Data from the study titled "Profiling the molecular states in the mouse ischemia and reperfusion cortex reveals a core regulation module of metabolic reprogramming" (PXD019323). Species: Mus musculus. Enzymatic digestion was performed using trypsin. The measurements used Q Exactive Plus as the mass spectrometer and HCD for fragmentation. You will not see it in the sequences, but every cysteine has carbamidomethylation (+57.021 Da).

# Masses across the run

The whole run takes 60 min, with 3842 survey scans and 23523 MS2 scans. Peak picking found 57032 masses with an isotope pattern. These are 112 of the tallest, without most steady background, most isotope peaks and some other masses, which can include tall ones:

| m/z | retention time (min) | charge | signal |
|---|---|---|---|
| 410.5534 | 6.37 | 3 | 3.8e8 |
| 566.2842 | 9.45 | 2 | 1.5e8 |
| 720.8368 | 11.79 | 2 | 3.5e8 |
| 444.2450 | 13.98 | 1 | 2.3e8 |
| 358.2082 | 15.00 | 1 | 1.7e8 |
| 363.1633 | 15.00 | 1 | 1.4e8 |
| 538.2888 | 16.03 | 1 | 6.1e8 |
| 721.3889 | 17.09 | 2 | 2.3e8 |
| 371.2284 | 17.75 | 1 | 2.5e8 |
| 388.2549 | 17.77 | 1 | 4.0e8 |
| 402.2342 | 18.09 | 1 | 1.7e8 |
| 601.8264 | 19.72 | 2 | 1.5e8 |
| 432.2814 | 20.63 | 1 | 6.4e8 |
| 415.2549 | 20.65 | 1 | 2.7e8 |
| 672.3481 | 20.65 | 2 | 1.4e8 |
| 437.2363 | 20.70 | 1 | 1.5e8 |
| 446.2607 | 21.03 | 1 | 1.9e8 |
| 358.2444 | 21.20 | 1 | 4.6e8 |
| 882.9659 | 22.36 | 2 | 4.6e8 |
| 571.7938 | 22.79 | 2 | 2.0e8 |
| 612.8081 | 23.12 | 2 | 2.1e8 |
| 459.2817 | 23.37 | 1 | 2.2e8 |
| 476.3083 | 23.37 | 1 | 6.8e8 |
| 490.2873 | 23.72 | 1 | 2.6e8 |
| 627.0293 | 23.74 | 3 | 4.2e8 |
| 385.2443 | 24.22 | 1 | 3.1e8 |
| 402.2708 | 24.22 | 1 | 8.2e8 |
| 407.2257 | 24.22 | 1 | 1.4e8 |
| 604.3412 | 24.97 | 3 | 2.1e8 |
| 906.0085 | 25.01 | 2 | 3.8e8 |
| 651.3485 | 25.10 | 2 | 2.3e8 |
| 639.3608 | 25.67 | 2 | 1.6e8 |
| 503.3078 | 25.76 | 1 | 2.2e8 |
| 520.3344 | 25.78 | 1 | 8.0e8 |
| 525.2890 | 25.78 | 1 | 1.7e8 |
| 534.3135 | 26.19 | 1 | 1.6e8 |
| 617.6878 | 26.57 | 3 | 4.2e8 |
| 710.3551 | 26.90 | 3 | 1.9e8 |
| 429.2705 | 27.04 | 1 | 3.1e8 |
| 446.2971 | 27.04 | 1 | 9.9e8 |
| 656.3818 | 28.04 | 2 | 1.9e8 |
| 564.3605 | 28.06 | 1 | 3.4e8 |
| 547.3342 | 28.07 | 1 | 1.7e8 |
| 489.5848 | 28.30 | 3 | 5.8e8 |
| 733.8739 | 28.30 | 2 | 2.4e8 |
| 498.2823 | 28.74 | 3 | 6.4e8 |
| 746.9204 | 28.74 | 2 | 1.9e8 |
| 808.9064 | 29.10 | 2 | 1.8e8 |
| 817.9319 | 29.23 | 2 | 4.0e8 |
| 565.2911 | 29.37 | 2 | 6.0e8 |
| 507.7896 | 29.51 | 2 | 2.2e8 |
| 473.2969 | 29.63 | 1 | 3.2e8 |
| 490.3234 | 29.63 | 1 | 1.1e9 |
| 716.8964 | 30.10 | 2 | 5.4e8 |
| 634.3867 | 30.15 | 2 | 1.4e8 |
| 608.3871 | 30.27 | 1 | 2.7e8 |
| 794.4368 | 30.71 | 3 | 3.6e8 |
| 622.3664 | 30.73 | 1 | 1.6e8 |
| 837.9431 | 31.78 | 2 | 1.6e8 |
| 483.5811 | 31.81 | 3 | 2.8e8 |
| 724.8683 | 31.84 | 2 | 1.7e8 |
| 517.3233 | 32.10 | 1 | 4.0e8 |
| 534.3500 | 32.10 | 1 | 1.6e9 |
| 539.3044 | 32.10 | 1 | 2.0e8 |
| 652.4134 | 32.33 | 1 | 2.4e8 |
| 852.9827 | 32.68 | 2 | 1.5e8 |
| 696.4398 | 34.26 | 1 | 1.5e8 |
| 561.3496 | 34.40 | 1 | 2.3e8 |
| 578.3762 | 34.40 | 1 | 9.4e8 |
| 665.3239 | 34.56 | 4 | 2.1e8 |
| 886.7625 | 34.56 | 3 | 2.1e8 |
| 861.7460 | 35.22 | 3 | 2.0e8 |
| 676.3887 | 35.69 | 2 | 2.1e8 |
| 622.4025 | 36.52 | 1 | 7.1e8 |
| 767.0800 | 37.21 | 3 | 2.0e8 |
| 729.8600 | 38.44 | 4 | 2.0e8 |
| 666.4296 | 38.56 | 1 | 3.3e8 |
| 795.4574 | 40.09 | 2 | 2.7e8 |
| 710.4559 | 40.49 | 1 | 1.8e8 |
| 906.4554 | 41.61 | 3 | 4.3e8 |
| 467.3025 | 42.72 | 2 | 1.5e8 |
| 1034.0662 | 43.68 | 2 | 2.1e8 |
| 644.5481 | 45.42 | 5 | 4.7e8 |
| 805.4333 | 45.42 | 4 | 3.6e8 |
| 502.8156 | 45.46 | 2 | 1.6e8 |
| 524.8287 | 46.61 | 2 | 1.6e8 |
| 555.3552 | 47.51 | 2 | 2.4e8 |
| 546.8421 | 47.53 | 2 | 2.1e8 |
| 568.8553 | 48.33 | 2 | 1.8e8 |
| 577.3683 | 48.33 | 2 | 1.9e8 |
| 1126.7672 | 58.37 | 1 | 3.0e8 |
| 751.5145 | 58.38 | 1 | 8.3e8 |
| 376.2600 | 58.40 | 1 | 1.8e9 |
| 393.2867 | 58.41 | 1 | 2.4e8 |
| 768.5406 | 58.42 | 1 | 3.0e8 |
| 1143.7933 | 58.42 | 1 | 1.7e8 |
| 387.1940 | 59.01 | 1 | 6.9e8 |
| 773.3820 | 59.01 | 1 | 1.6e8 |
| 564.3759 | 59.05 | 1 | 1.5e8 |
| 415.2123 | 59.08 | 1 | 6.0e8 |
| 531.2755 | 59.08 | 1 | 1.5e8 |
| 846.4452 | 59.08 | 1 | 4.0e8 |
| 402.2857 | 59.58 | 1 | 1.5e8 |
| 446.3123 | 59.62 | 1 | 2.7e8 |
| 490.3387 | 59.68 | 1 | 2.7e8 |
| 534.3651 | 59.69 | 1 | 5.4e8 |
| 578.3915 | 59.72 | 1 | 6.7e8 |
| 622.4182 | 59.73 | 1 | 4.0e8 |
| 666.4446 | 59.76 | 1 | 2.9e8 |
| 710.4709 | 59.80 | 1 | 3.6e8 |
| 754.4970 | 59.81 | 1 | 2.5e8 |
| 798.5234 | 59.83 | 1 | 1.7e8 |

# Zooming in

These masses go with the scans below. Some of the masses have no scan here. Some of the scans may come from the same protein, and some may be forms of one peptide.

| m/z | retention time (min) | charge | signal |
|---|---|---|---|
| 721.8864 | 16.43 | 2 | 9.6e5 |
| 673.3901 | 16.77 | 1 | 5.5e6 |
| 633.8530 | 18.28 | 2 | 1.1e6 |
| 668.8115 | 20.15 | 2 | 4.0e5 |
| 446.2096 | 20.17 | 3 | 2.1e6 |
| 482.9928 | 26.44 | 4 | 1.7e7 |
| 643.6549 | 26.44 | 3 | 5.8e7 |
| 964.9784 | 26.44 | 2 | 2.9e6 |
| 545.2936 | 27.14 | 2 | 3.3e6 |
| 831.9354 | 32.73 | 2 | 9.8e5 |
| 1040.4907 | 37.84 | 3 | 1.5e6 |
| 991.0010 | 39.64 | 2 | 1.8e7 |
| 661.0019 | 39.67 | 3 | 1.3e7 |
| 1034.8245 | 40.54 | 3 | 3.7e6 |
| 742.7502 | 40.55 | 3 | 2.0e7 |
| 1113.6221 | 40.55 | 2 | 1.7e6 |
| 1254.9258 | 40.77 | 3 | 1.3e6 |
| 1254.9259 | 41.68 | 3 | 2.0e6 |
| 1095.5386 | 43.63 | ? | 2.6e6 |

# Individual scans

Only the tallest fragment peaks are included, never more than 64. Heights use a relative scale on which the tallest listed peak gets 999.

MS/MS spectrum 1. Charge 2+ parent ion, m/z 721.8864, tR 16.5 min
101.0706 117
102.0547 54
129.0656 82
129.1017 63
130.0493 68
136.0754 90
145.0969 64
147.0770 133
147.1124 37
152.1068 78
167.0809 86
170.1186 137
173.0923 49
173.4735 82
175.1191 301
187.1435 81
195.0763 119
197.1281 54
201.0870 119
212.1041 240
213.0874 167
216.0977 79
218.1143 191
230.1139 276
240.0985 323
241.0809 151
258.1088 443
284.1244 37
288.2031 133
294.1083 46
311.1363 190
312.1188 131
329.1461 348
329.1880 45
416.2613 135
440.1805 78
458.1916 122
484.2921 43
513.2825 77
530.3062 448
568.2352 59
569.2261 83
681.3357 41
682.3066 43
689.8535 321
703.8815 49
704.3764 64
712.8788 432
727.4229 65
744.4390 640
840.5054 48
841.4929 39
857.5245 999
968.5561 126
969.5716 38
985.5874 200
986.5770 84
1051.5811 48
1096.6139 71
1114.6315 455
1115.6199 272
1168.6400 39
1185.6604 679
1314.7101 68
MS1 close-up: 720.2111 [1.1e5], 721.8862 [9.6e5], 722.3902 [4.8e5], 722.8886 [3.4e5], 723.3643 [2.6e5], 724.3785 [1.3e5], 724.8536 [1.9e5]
Assigned peaks: a1 = 101.0706 | E immonium = 102.0547 | int EA-CO = 173.0923 | y1 = 175.1191 | int EA = 201.0870 | a2 = 230.1139 | b2-H2O = 240.0985 | b2-NH3 = 241.0809 | b2 = 258.1088 | y2 = 288.2031 | b3-H2O = 311.1363 | b3-NH3 = 312.1188 | b3 = 329.1461 | y3 = 416.2613 | b4-H2O = 440.1805 | b4 = 458.1916 | y4-NH3 = 513.2825 | y4 = 530.3062 | b5-H2O = 568.2352 | b5-NH3 = 569.2261 | b6-NH3 = 682.3066 | precursor-H2O^2 = 712.8788 | y5-NH3 = 727.4229 | y5 = 744.4390 | y6-NH3 = 840.5054 | y6 = 857.5245 | y7-NH3 = 968.5561 | y7 = 985.5874 | y8-H2O = 1096.6139 | y8 = 1114.6315 | y9-NH3 = 1168.6400 | y9 = 1185.6604 | y10 = 1314.7101
Top hit: QEAEQLK(hib)NQIR
Est. probability: 90%
From: Guanine nucleotide-binding protein G(I)/G(S)/G(T) subunit beta-1 (Gnb1, P62874)

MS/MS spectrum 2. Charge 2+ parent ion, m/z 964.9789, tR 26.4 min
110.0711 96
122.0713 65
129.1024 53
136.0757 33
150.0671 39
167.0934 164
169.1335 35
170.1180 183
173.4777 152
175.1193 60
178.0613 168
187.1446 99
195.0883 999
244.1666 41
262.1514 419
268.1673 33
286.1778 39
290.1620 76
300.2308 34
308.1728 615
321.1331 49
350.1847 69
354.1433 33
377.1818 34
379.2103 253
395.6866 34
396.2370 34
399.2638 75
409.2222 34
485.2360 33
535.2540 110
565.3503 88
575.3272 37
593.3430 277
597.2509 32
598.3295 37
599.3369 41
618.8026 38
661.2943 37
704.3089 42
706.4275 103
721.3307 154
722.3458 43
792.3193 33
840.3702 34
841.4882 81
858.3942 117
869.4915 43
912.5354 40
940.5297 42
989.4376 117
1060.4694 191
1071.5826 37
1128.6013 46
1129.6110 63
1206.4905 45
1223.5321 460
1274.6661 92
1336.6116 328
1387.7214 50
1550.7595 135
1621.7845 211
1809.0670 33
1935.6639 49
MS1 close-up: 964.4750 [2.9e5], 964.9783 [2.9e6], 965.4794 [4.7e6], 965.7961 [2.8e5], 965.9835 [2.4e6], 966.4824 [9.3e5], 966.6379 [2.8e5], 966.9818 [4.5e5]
Assigned peaks: H immonium = 110.0711 | Y immonium = 136.0757 | a2 = 167.0934 | y1 = 175.1193 | b2 = 195.0883 | y2 = 262.1514 | int AK(hib) = 286.1778 | b3-H2O = 290.1620 | b3 = 308.1728 | y3 = 377.1818 | b4 = 379.2103 | int LAK(hib) = 399.2638 | y5 = 535.2540 | a5 = 565.3503 | b5-H2O = 575.3272 | b5 = 593.3430 | y6-NH3 = 704.3089 | b6 = 706.4275 | y6 = 721.3307 | y7-H2O = 840.3702 | y7 = 858.3942 | b7 = 869.4915 | a8 = 912.5354 | b8 = 940.5297 | y8 = 989.4376 | y9 = 1060.4694 | y10 = 1223.5321 | y11 = 1336.6116 | y12 = 1550.7595 | y13 = 1621.7845
Top hit: GHLAK(hib)IYAMHWGTDSR
Est. probability: 90%
From: Guanine nucleotide-binding protein G(I)/G(S)/G(T) subunit beta-1 (Gnb1, P62874) (or a close relative)

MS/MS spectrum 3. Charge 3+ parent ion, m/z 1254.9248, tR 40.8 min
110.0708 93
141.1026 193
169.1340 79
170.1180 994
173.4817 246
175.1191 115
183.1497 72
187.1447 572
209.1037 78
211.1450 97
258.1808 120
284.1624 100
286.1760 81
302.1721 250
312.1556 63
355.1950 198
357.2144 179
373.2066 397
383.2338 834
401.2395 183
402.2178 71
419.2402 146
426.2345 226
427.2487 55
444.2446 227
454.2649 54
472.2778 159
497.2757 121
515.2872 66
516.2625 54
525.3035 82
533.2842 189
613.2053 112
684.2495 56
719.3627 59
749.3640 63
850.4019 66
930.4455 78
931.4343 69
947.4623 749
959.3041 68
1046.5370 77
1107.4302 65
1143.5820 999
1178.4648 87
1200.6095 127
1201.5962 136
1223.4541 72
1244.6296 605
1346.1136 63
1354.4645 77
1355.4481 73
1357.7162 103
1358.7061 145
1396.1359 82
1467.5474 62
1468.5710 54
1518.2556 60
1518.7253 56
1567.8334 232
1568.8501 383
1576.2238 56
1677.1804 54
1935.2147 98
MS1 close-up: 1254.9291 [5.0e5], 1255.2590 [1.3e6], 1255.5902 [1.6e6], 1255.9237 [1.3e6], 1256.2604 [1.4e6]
Assigned peaks: H immonium = 110.0708 | y1 = 175.1191 | int PL-CO = 183.1497 | int AH = 209.1037 | int PL = 211.1450 | int K(hib)A-CO = 258.1808 | int SK(hib)-H2O = 284.1624 | int K(hib)A = 286.1760 | int SK(hib) = 302.1721 | int K(hib)AA = 357.2144 | int SK(hib)A = 373.2066 | b3-H2O = 383.2338 | b3 = 401.2395 | y3-NH3 = 402.2178 | y3 = 419.2402 | int SK(hib)AA = 444.2446 | b4-H2O = 454.2649 | b4 = 472.2778 | y4-NH3 = 516.2625 | b5-H2O = 525.3035 | y4 = 533.2842 | y6 = 749.3640 | y7 = 850.4019 | y8-NH3 = 930.4455 | y8 = 947.4623 | y9 = 1046.5370 | y10 = 1143.5820 | y11 = 1244.6296 | y12 = 1357.7162 | y14 = 1567.8334 | y14 M+1 = 1568.8501
Top hit: VSK(hib)AAADLMTYCDAHACEDPLITPVPTSENPFR
Est. probability: 40%
From: Guanine nucleotide-binding protein G(I)/G(S)/G(O) subunit gamma-3 (Gng3, P63216), if the peptide is right

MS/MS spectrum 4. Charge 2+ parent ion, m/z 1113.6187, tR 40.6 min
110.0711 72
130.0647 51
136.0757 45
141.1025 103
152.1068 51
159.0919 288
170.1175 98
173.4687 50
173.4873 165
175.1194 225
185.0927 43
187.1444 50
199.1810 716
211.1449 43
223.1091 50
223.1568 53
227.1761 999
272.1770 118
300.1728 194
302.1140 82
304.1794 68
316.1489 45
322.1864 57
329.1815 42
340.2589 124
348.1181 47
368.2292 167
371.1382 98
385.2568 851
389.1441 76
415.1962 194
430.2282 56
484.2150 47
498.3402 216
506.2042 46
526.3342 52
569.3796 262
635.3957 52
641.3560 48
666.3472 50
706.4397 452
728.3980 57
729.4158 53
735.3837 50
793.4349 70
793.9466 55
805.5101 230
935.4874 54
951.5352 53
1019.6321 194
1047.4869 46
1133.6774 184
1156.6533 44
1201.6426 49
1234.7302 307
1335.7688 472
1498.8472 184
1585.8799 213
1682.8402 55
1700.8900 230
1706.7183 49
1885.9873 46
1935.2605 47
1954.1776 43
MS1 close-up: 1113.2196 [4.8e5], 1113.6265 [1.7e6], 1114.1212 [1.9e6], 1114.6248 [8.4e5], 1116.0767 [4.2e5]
Assigned peaks: H immonium = 110.0711 | Y immonium = 136.0757 | W immonium = 159.0919 | y1 = 175.1194 | a2 = 199.1810 | int IP = 211.1449 | b2 = 227.1761 | int IW-CO = 272.1770 | int IW = 300.1728 | int WD = 302.1140 | int HAI = 322.1864 | int NK(hib) = 329.1815 | b3 = 340.2589 | y3-NH3 = 368.2292 | int WDS-H2O = 371.1382 | y3 = 385.2568 | int WDS = 389.1441 | int IWD = 415.1962 | int TNK(hib) = 430.2282 | y4 = 498.3402 | b4 = 526.3342 | y5 = 569.3796 | b5 = 641.3560 | y6 = 706.4397 | b6 = 728.3980 | y13^2 = 793.4349 | y7 = 805.5101 | y15-NH3^2 = 935.4874 | y8 = 1019.6321 | y9 = 1133.6774 | y10 = 1234.7302 | y11 = 1335.7688 | y12 = 1498.8472 | y13 = 1585.8799 | y14 = 1700.8900
Top hit: LIIWDSYTTNK(hib)VHAIPLR
Est. probability: 90%
From: Guanine nucleotide-binding protein G(I)/G(S)/G(T) subunit beta-1 (Gnb1, P62874) (or a close relative)

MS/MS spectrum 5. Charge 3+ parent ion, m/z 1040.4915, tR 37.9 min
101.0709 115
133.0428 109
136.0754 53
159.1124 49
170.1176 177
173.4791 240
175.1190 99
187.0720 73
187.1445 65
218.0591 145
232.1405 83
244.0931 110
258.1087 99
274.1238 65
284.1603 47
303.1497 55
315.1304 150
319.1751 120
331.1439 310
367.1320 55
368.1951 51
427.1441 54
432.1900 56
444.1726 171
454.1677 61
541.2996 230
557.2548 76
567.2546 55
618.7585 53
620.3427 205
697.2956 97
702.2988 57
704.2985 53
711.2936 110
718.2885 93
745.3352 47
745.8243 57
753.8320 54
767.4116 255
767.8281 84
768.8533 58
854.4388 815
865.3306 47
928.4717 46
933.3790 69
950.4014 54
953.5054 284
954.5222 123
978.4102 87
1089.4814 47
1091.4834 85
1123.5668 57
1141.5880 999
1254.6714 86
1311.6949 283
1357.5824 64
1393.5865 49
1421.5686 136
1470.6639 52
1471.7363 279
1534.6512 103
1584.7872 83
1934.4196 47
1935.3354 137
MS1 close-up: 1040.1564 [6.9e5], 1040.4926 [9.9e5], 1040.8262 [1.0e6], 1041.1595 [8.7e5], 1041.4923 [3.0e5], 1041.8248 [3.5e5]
Assigned peaks: Q immonium = 101.0709 | C(cam) immonium = 133.0428 | Y immonium = 136.0754 | y1 = 175.1190 | b2 = 187.0720 | int CG = 218.0591 | y2 = 232.1405 | int DQ = 244.0931 | int QE = 258.1087 | int IC = 274.1238 | b3 = 315.1304 | y3 = 319.1751 | int ICG = 331.1439 | b4-NH3 = 427.1441 | int CGIT = 432.1900 | b4 = 444.1726 | int SHDN = 454.1677 | b5 = 557.2548 | y5 = 620.3427 | b6 = 704.2985 | b12^2 = 711.2936 | y6 = 767.4116 | b13^2 = 767.8281 | y7 = 854.4388 | b8-H2O = 950.4014 | y8 = 953.5054 | y10-H2O = 1123.5668 | y10 = 1141.5880 | y11 = 1254.6714 | y12 = 1311.6949 | b12 = 1421.5686 | y13 = 1471.7363 | b13 = 1534.6512
Top hit: ADQELM(ox)TYSHDNIICGITSVSFSK(hib)SGR at M+1
Est. probability: 90%
From: Guanine nucleotide-binding protein G(I)/G(S)/G(T) subunit beta-1 (Gnb1, P62874)

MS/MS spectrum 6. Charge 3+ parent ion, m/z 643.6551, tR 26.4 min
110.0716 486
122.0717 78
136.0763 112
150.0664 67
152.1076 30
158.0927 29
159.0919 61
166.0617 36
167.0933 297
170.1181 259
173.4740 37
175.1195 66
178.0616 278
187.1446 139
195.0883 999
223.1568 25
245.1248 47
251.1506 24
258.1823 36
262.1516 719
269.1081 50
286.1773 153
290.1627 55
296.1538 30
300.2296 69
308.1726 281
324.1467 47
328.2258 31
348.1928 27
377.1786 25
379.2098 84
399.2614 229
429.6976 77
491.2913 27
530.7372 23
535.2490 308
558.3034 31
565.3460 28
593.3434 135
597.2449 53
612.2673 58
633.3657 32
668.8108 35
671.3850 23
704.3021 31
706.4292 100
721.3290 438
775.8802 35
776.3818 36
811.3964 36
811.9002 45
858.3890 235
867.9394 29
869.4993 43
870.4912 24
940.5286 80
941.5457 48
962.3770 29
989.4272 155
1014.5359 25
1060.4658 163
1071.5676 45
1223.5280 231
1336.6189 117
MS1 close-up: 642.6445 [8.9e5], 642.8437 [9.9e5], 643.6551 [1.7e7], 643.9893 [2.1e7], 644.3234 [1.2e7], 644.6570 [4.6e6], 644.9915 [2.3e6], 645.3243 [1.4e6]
Same neutral mass as scan 2, at another charge and at about the same time. Shared peaks include that scan's y3, y5, y6, y7, y8, y9, y10 and y11.
Assigned peaks: H immonium = 110.0716 | Y immonium = 136.0763 | y1-NH3 = 158.0927 | W immonium = 159.0919 | a2 = 167.0933 | y1 = 175.1195 | b2 = 195.0883 | int HL-CO = 223.1568 | y2-NH3 = 245.1248 | int HL = 251.1506 | int AK(hib)-CO = 258.1823 | y2 = 262.1516 | int MH = 269.1081 | int AK(hib) = 286.1773 | b3-H2O = 290.1627 | int HW-CO = 296.1538 | int K(hib)I-CO = 300.2296 | b3 = 308.1726 | int HW = 324.1467 | int K(hib)I = 328.2258 | int IYA = 348.1928 | y3 = 377.1786 | b4 = 379.2098 | int LAK(hib) = 399.2614 | y7^2 = 429.6976 | int K(hib)IY = 491.2913 | y9^2 = 530.7372 | y5 = 535.2490 | a5 = 565.3460 | b5 = 593.3434 | y10^2 = 612.2673 | y11^2 = 668.8108 | y6-NH3 = 704.3021 | b6 = 706.4292 | y6 = 721.3290 | y12^2 = 775.8802 | y12^2 M+1 = 776.3818 | y13^2 = 811.3964 | y13^2 M+1 = 811.9002 | y7 = 858.3890 | y14^2 = 867.9394 | b8 = 940.5286 | y8 = 989.4272 | y9 = 1060.4658 | b9 = 1071.5676 | y10 = 1223.5280 | y11 = 1336.6189
Top hit: GHLAK(hib)IYAMHWGTDSR
Est. probability: 90%
From: Guanine nucleotide-binding protein G(I)/G(S)/G(T) subunit beta-1 (Gnb1, P62874) (or a close relative)

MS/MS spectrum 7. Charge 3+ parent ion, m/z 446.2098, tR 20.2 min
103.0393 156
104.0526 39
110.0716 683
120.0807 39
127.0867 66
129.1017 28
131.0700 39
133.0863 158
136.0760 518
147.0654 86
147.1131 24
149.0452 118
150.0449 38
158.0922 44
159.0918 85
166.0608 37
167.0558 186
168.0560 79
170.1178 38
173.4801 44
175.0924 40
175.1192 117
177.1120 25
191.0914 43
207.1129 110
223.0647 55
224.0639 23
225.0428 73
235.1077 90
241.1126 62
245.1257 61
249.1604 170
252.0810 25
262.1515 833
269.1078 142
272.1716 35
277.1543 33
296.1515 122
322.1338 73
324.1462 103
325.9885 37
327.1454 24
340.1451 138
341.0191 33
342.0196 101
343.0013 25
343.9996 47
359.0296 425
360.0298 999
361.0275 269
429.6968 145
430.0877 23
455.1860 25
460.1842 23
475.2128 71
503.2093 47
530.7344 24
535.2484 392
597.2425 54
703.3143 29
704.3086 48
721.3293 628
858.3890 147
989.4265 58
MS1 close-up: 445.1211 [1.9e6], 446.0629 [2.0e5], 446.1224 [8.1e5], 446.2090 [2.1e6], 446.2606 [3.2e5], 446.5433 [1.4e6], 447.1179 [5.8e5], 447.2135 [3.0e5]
Against scan 2, this peptide measures about 592.34 Da lighter. Recurring here: scan 2's y1, y2, y5, y6, y7 and y8. Shifted by that mass: that scan's b7 to 277.1543 (b2 here).
Assigned peaks: M immonium = 104.0526 | H immonium = 110.0716 | Y immonium = 136.0760 | y1-NH3 = 158.0922 | W immonium = 159.0918 | y1 = 175.1192 | int YA-CO = 207.1129 | int YA = 235.1077 | int MH-CO = 241.1126 | y2-NH3 = 245.1257 | a2 = 249.1604 | y2 = 262.1515 | int MH = 269.1078 | b2 = 277.1543 | int HW-CO = 296.1515 | int HW = 324.1462 | int AMH = 340.1451 | y7^2 = 429.6968 | int MHW = 455.1860 | int WGTD = 460.1842 | int YAMH = 503.2093 | y9^2 = 530.7344 | y5 = 535.2484 | y6-H2O = 703.3143 | y6 = 721.3293 | y7 = 858.3890 | y8 = 989.4265
Top hit: IYAMHWGTDSR
Est. probability: 99%
From: Guanine nucleotide-binding protein G(I)/G(S)/G(T) subunit beta-1 (Gnb1, P62874) (or a close relative)

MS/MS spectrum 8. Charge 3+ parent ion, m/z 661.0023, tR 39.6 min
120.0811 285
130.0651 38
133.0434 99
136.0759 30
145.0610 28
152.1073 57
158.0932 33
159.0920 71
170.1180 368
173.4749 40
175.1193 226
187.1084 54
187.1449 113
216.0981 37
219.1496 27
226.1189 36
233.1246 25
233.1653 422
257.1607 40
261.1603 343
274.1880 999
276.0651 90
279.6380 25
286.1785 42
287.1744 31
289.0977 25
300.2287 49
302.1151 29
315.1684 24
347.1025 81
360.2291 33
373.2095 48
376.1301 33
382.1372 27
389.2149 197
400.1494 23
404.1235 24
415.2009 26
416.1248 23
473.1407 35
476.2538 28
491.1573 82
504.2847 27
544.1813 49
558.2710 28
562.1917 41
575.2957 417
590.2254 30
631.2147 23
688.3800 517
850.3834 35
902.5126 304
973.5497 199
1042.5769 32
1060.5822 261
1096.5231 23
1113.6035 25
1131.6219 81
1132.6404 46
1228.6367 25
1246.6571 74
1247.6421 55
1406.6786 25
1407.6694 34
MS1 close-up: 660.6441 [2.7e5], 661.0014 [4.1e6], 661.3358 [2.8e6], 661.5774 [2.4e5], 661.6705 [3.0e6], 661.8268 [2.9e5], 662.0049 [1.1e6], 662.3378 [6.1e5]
Assigned peaks: F immonium = 120.0811 | C(cam) immonium = 133.0434 | int SG = 145.0610 | y1-NH3 = 158.0932 | W immonium = 159.0920 | y1 = 175.1193 | int VS = 187.1084 | int SGA = 216.0981 | a2 = 233.1653 | y2-NH3 = 257.1607 | b2 = 261.1603 | y2 = 274.1880 | int CD = 276.0651 | y4-NH3^2 = 279.6380 | int AK(hib) = 286.1785 | int GAC = 289.0977 | int WD = 302.1151 | int VSGA = 315.1684 | int ACD = 347.1025 | b3 = 360.2291 | int SAK(hib) = 373.2095 | int SGAC = 376.1301 | y3 = 389.2149 | int GACD = 404.1235 | int LWD = 415.2009 | b5 = 504.2847 | y4-NH3 = 558.2710 | y4 = 575.2957 | y5 = 688.3800 | b8 = 850.3834 | y6 = 902.5126 | y7 = 973.5497 | y8-H2O = 1042.5769 | y8 = 1060.5822 | y9-H2O = 1113.6035 | y9 = 1131.6219 | y10-H2O = 1228.6367 | y10 = 1246.6571
Top hit: LFVSGACDASAK(hib)LWDVR
Est. probability: 90%
From: Guanine nucleotide-binding protein G(I)/G(S)/G(T) subunit beta-1 (Gnb1, P62874)

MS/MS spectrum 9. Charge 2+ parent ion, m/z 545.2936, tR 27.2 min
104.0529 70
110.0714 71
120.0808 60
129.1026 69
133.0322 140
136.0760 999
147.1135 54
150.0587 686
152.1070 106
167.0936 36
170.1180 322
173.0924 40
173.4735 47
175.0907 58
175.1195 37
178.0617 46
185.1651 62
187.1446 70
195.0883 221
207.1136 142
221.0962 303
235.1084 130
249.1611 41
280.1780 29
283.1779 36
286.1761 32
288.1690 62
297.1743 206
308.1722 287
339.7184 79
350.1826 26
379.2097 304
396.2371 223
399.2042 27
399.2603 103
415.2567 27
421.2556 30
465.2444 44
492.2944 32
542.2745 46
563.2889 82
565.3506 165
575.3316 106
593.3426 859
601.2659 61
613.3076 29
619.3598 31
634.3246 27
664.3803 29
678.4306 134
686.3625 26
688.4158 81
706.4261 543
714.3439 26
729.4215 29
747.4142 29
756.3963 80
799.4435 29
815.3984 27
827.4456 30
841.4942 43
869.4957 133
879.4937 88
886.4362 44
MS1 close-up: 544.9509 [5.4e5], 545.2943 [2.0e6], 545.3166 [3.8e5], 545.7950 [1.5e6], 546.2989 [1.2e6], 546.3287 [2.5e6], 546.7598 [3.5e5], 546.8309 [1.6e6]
Compared with scan 2, the neutral mass is about 839.37 Da lighter. The peaks in common include that scan's b2, b3, b4, b5, b6 and b7. Moved by the same mass: that scan's y9 to 221.0962 (y2 here).
Assigned peaks: M immonium = 104.0529 | H immonium = 110.0714 | Y immonium = 136.0760 | y1 = 150.0587 | a2 = 167.0936 | b2 = 195.0883 | int YA-CO = 207.1136 | y2 = 221.0962 | int YA = 235.1084 | a3 = 280.1780 | int AK(hib) = 286.1761 | b5-H2O^2 = 288.1690 | b5^2 = 297.1743 | b3 = 308.1722 | b4 = 379.2097 | int LAK(hib) = 399.2603 | a5 = 565.3506 | b5-H2O = 575.3316 | b5 = 593.3426 | a6 = 678.4306 | b6-H2O = 688.4158 | b6 = 706.4261 | a7 = 841.4942 | b7 = 869.4957
Top hit: GHLAK(hib)IYAM
Est. probability: 90%
From: Guanine nucleotide-binding protein G(I)/G(S)/G(T) subunit beta-1 (Gnb1, P62874) (or a close relative)

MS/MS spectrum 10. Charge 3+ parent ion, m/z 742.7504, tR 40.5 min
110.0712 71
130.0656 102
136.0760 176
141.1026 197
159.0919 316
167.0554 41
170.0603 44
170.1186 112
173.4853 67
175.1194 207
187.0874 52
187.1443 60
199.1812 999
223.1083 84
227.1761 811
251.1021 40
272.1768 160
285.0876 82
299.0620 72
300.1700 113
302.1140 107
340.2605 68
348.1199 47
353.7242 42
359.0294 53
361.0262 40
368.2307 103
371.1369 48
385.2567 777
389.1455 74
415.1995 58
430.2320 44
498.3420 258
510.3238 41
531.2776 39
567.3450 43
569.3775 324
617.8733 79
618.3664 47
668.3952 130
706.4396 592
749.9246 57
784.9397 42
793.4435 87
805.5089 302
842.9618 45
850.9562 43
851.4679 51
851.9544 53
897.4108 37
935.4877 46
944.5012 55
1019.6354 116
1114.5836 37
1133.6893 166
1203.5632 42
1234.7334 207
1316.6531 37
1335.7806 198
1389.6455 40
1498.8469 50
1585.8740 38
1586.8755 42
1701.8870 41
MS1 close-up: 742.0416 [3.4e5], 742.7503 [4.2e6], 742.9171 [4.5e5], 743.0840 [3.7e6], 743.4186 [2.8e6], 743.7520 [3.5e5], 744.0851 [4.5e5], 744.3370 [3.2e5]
Same neutral mass as scan 4, in a different charge state and at about the same time. The peaks in common include that scan's y7, y8, y9, y10, y11, y12, y13 and y13^2.
Assigned peaks: H immonium = 110.0712 | Y immonium = 136.0760 | W immonium = 159.0919 | y1 = 175.1194 | a2 = 199.1812 | int SY-CO = 223.1083 | b2 = 227.1761 | int SY = 251.1021 | int IW-CO = 272.1768 | int IW = 300.1700 | int WD = 302.1140 | b3 = 340.2605 | y6^2 = 353.7242 | y3-NH3 = 368.2307 | int WDS-H2O = 371.1369 | y3 = 385.2567 | int WDS = 389.1455 | int IWD = 415.1995 | int TNK(hib) = 430.2320 | y4 = 498.3420 | y8^2 = 510.3238 | int TTNK(hib) = 531.2776 | y9^2 = 567.3450 | y5 = 569.3775 | y10^2 = 617.8733 | y11^2 = 668.3952 | y6 = 706.4396 | y12^2 = 749.9246 | y13^2 = 793.4435 | y7 = 805.5089 | y14^2 = 850.9562 | y15-NH3^2 = 935.4877 | y8 = 1019.6354 | y9 = 1133.6893 | y10 = 1234.7334 | y11 = 1335.7806 | y12 = 1498.8469 | y13 = 1585.8740 | y13 M+1 = 1586.8755
Top hit: LIIWDSYTTNK(hib)VHAIPLR
Est. probability: 90%
From: Guanine nucleotide-binding protein G(I)/G(S)/G(T) subunit beta-1 (Gnb1, P62874) (or a close relative)

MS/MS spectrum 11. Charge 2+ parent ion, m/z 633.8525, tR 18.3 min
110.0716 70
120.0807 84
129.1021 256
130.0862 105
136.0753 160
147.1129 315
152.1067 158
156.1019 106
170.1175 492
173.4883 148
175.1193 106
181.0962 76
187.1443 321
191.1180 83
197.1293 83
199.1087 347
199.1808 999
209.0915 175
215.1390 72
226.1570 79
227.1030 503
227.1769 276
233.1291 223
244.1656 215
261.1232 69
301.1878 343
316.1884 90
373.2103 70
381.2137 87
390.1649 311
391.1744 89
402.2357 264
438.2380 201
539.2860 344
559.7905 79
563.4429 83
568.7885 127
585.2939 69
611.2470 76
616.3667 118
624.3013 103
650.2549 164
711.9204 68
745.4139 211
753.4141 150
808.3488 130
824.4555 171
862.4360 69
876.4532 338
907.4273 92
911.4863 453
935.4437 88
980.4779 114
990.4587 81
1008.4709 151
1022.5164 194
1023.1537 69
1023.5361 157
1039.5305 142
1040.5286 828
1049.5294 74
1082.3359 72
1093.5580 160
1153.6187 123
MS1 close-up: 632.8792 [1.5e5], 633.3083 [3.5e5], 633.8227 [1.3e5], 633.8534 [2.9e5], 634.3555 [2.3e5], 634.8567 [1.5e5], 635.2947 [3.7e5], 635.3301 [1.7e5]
Assigned peaks: y1-H2O = 129.1021 | y1-NH3 = 130.0862 | Y immonium = 136.0753 | y1 = 147.1129 | a2 = 199.1808 | y2-H2O = 226.1570 | b2 = 227.1769 | y2 = 244.1656 | b6-NH3^2 = 381.2137 | y4 = 402.2357 | y10-NH3^2 = 568.7885 | y9-H2O = 1022.5164 | b9 = 1023.5361 | y9 = 1040.5286 | y10 = 1153.6187
Top hit: LLSK(hib)SYSSAPK
Est. probability: 75%
From: Protein mono-ADP-ribosyltransferase PARP8 (Parp8, Q3UD82), if the peptide is right

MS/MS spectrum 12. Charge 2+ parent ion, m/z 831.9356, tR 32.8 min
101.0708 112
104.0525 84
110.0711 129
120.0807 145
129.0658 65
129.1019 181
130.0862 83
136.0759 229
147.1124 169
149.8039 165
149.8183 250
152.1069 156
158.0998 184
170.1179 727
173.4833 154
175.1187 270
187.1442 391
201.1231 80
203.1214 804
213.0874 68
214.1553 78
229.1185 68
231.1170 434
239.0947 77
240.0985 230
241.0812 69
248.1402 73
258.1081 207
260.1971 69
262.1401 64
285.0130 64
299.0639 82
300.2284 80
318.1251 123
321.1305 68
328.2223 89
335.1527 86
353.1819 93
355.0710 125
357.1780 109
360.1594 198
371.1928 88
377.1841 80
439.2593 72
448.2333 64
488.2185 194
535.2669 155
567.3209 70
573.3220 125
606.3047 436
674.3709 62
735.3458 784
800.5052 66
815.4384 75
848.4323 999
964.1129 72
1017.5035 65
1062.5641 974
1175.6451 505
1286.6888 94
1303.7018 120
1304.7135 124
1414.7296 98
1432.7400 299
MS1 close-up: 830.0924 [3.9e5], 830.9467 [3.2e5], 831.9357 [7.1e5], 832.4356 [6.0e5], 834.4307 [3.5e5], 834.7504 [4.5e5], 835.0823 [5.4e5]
Assigned peaks: Q immonium = 101.0708 | M immonium = 104.0525 | y1 = 175.1187 | int SL = 201.1231 | a2 = 203.1214 | int VE = 229.1185 | b2 = 231.1170 | int EQ-H2O = 240.0985 | int EQ = 258.1081 | int LK(hib)-CO = 300.2284 | y2-NH3 = 318.1251 | int LK(hib) = 328.2223 | y2 = 335.1527 | int EQL-H2O = 353.1819 | int VEQ = 357.1780 | b3 = 360.1594 | int EQL = 371.1928 | y3 = 448.2333 | b4 = 488.2185 | y4 = 535.2669 | y5 = 606.3047 | y6 = 735.3458 | b6 = 815.4384 | y7 = 848.4323 | y8 = 1062.5641 | y9 = 1175.6451 | y10-NH3 = 1286.6888 | y10 = 1303.7018 | y10 M+1 = 1304.7135 | y11-H2O = 1414.7296 | y11 = 1432.7400
Top hit: MVEQLK(hib)IEASLCR
Est. probability: 90%
From: Guanine nucleotide-binding protein G(I)/G(S)/G(O) subunit gamma-3 (Gng3, P63216)

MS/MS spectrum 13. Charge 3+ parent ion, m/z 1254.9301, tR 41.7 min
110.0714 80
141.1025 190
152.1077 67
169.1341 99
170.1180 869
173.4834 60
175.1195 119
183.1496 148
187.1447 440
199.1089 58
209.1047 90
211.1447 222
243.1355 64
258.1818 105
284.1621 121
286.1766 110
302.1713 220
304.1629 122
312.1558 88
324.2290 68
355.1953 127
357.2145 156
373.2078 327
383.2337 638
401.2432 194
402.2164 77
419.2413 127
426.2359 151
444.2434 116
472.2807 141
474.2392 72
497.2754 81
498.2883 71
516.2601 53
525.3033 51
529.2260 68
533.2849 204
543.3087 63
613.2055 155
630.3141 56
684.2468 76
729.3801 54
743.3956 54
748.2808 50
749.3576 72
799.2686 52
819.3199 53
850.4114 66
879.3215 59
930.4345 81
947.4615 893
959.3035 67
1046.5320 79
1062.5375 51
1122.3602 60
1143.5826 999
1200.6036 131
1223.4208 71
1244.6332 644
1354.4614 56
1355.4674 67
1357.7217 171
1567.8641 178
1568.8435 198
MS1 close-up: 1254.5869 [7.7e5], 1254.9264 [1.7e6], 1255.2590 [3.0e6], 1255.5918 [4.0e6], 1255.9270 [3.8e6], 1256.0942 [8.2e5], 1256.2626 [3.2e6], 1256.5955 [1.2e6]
Assigned peaks: H immonium = 110.0714 | y1 = 175.1195 | int PL-CO = 183.1496 | int TP = 199.1089 | int AH = 209.1047 | int PL = 211.1447 | int K(hib)A-CO = 258.1818 | int SK(hib)-H2O = 284.1621 | int K(hib)A = 286.1766 | int SK(hib) = 302.1713 | int PLI = 324.2290 | int K(hib)AA = 357.2145 | int SK(hib)A = 373.2078 | b3-H2O = 383.2337 | b3 = 401.2432 | y3-NH3 = 402.2164 | y3 = 419.2413 | b4 = 472.2807 | y8^2 = 474.2392 | y4-NH3 = 516.2601 | b5-H2O = 525.3033 | int PTSEN = 529.2260 | y4 = 533.2849 | b5 = 543.3087 | b7 = 729.3801 | y6 = 749.3576 | y7 = 850.4114 | y8-NH3 = 930.4345 | y8 = 947.4615 | y9 = 1046.5320 | y10 = 1143.5826 | y11 = 1244.6332 | y12 = 1357.7217 | y14 = 1567.8641
Top hit: VSK(hib)AAADLMTYCDAHACEDPLITPVPTSENPFR
Est. probability: 40%
From: Guanine nucleotide-binding protein G(I)/G(S)/G(O) subunit gamma-3 (Gng3, P63216), if the peptide is right

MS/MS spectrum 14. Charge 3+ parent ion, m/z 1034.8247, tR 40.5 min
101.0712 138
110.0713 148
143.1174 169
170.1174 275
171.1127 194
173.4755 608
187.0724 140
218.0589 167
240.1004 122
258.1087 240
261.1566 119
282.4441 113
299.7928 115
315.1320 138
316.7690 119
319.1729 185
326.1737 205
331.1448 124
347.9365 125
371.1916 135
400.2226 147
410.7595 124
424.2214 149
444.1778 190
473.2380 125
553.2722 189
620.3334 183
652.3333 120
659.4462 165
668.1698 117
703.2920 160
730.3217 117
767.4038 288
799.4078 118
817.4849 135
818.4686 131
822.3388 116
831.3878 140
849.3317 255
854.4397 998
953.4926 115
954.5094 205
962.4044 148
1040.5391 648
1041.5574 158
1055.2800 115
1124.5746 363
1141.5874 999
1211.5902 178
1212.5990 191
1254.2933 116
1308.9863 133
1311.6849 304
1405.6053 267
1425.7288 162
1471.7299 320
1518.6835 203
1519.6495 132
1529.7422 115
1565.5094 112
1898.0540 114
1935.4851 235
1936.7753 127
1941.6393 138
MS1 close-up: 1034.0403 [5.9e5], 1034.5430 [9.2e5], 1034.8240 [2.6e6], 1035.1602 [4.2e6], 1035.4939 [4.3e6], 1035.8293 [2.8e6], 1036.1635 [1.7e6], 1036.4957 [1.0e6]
Assigned peaks: Q immonium = 101.0712 | H immonium = 110.0713 | b2 = 187.0724 | b3 = 315.1320 | y3 = 319.1729 | int ICG = 331.1448 | int QEL = 371.1916 | b4 = 444.1778 | y5 = 620.3334 | b12^2 = 703.2920 | y6 = 767.4038 | y7 = 854.4397 | y8 = 953.4926 | y9 = 1040.5391 | y10-NH3 = 1124.5746 | y10 = 1141.5874 | y12 = 1311.6849 | y13 = 1471.7299
Top hit: ADQELMTYSHDNIICGITSVSFSK(hib)SGR
Est. probability: 90%
From: Guanine nucleotide-binding protein G(I)/G(S)/G(T) subunit beta-1 (Gnb1, P62874)

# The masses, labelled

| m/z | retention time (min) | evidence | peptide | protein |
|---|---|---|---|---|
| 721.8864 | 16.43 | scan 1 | QEAEQLK(hib)NQIR | Gnb1 |
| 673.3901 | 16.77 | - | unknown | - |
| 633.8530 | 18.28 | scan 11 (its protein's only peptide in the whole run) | LLSK(hib)SYSSAPK (uncertain) | Parp8, if the peptide is right (rests on one peptide) |
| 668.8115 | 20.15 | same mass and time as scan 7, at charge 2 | IYAMHWGTDSR | Gnb1 (or a close relative) |
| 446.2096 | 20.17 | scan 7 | IYAMHWGTDSR | Gnb1 (or a close relative) |
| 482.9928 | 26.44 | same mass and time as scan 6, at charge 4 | GHLAK(hib)IYAMHWGTDSR | Gnb1 (or a close relative) |
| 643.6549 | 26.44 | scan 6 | GHLAK(hib)IYAMHWGTDSR | Gnb1 (or a close relative) |
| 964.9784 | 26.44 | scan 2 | GHLAK(hib)IYAMHWGTDSR | Gnb1 (or a close relative) |
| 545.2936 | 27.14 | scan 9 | GHLAK(hib)IYAM | Gnb1 (or a close relative) |
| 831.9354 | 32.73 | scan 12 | MVEQLK(hib)IEASLCR | Gng3 |
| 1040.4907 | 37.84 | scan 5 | ADQELM(ox)TYSHDNIICGITSVSFSK(hib)SGR at M+1 | Gnb1 |
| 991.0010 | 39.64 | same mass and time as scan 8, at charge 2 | LFVSGACDASAK(hib)LWDVR | Gnb1 |
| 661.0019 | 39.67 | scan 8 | LFVSGACDASAK(hib)LWDVR | Gnb1 |
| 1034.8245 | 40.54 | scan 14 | ADQELMTYSHDNIICGITSVSFSK(hib)SGR | Gnb1 |
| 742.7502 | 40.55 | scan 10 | LIIWDSYTTNK(hib)VHAIPLR | Gnb1 (or a close relative) |
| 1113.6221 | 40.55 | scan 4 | LIIWDSYTTNK(hib)VHAIPLR | Gnb1 (or a close relative) |
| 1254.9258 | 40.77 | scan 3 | VSK(hib)AAADLMTYCDAHACEDPLITPVPTSENPFR (only a guess) | Gng3, if the peptide is right |
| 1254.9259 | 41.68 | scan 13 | VSK(hib)AAADLMTYCDAHACEDPLITPVPTSENPFR (only a guess) | Gng3, if the peptide is right |
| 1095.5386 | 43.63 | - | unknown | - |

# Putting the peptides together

- Scans 1, 2, 4, 5, 6, 7, 8, 9, 10 and 14: 7 peptides of Guanine nucleotide-binding protein G(I)/G(S)/G(T) subunit beta-1 (Gnb1, P62874). These scans cover residues 9-19, 53-68, 79-96, 198-214 and 257-283 of its 340 residues. 4 of the peptides could also come from a close relative.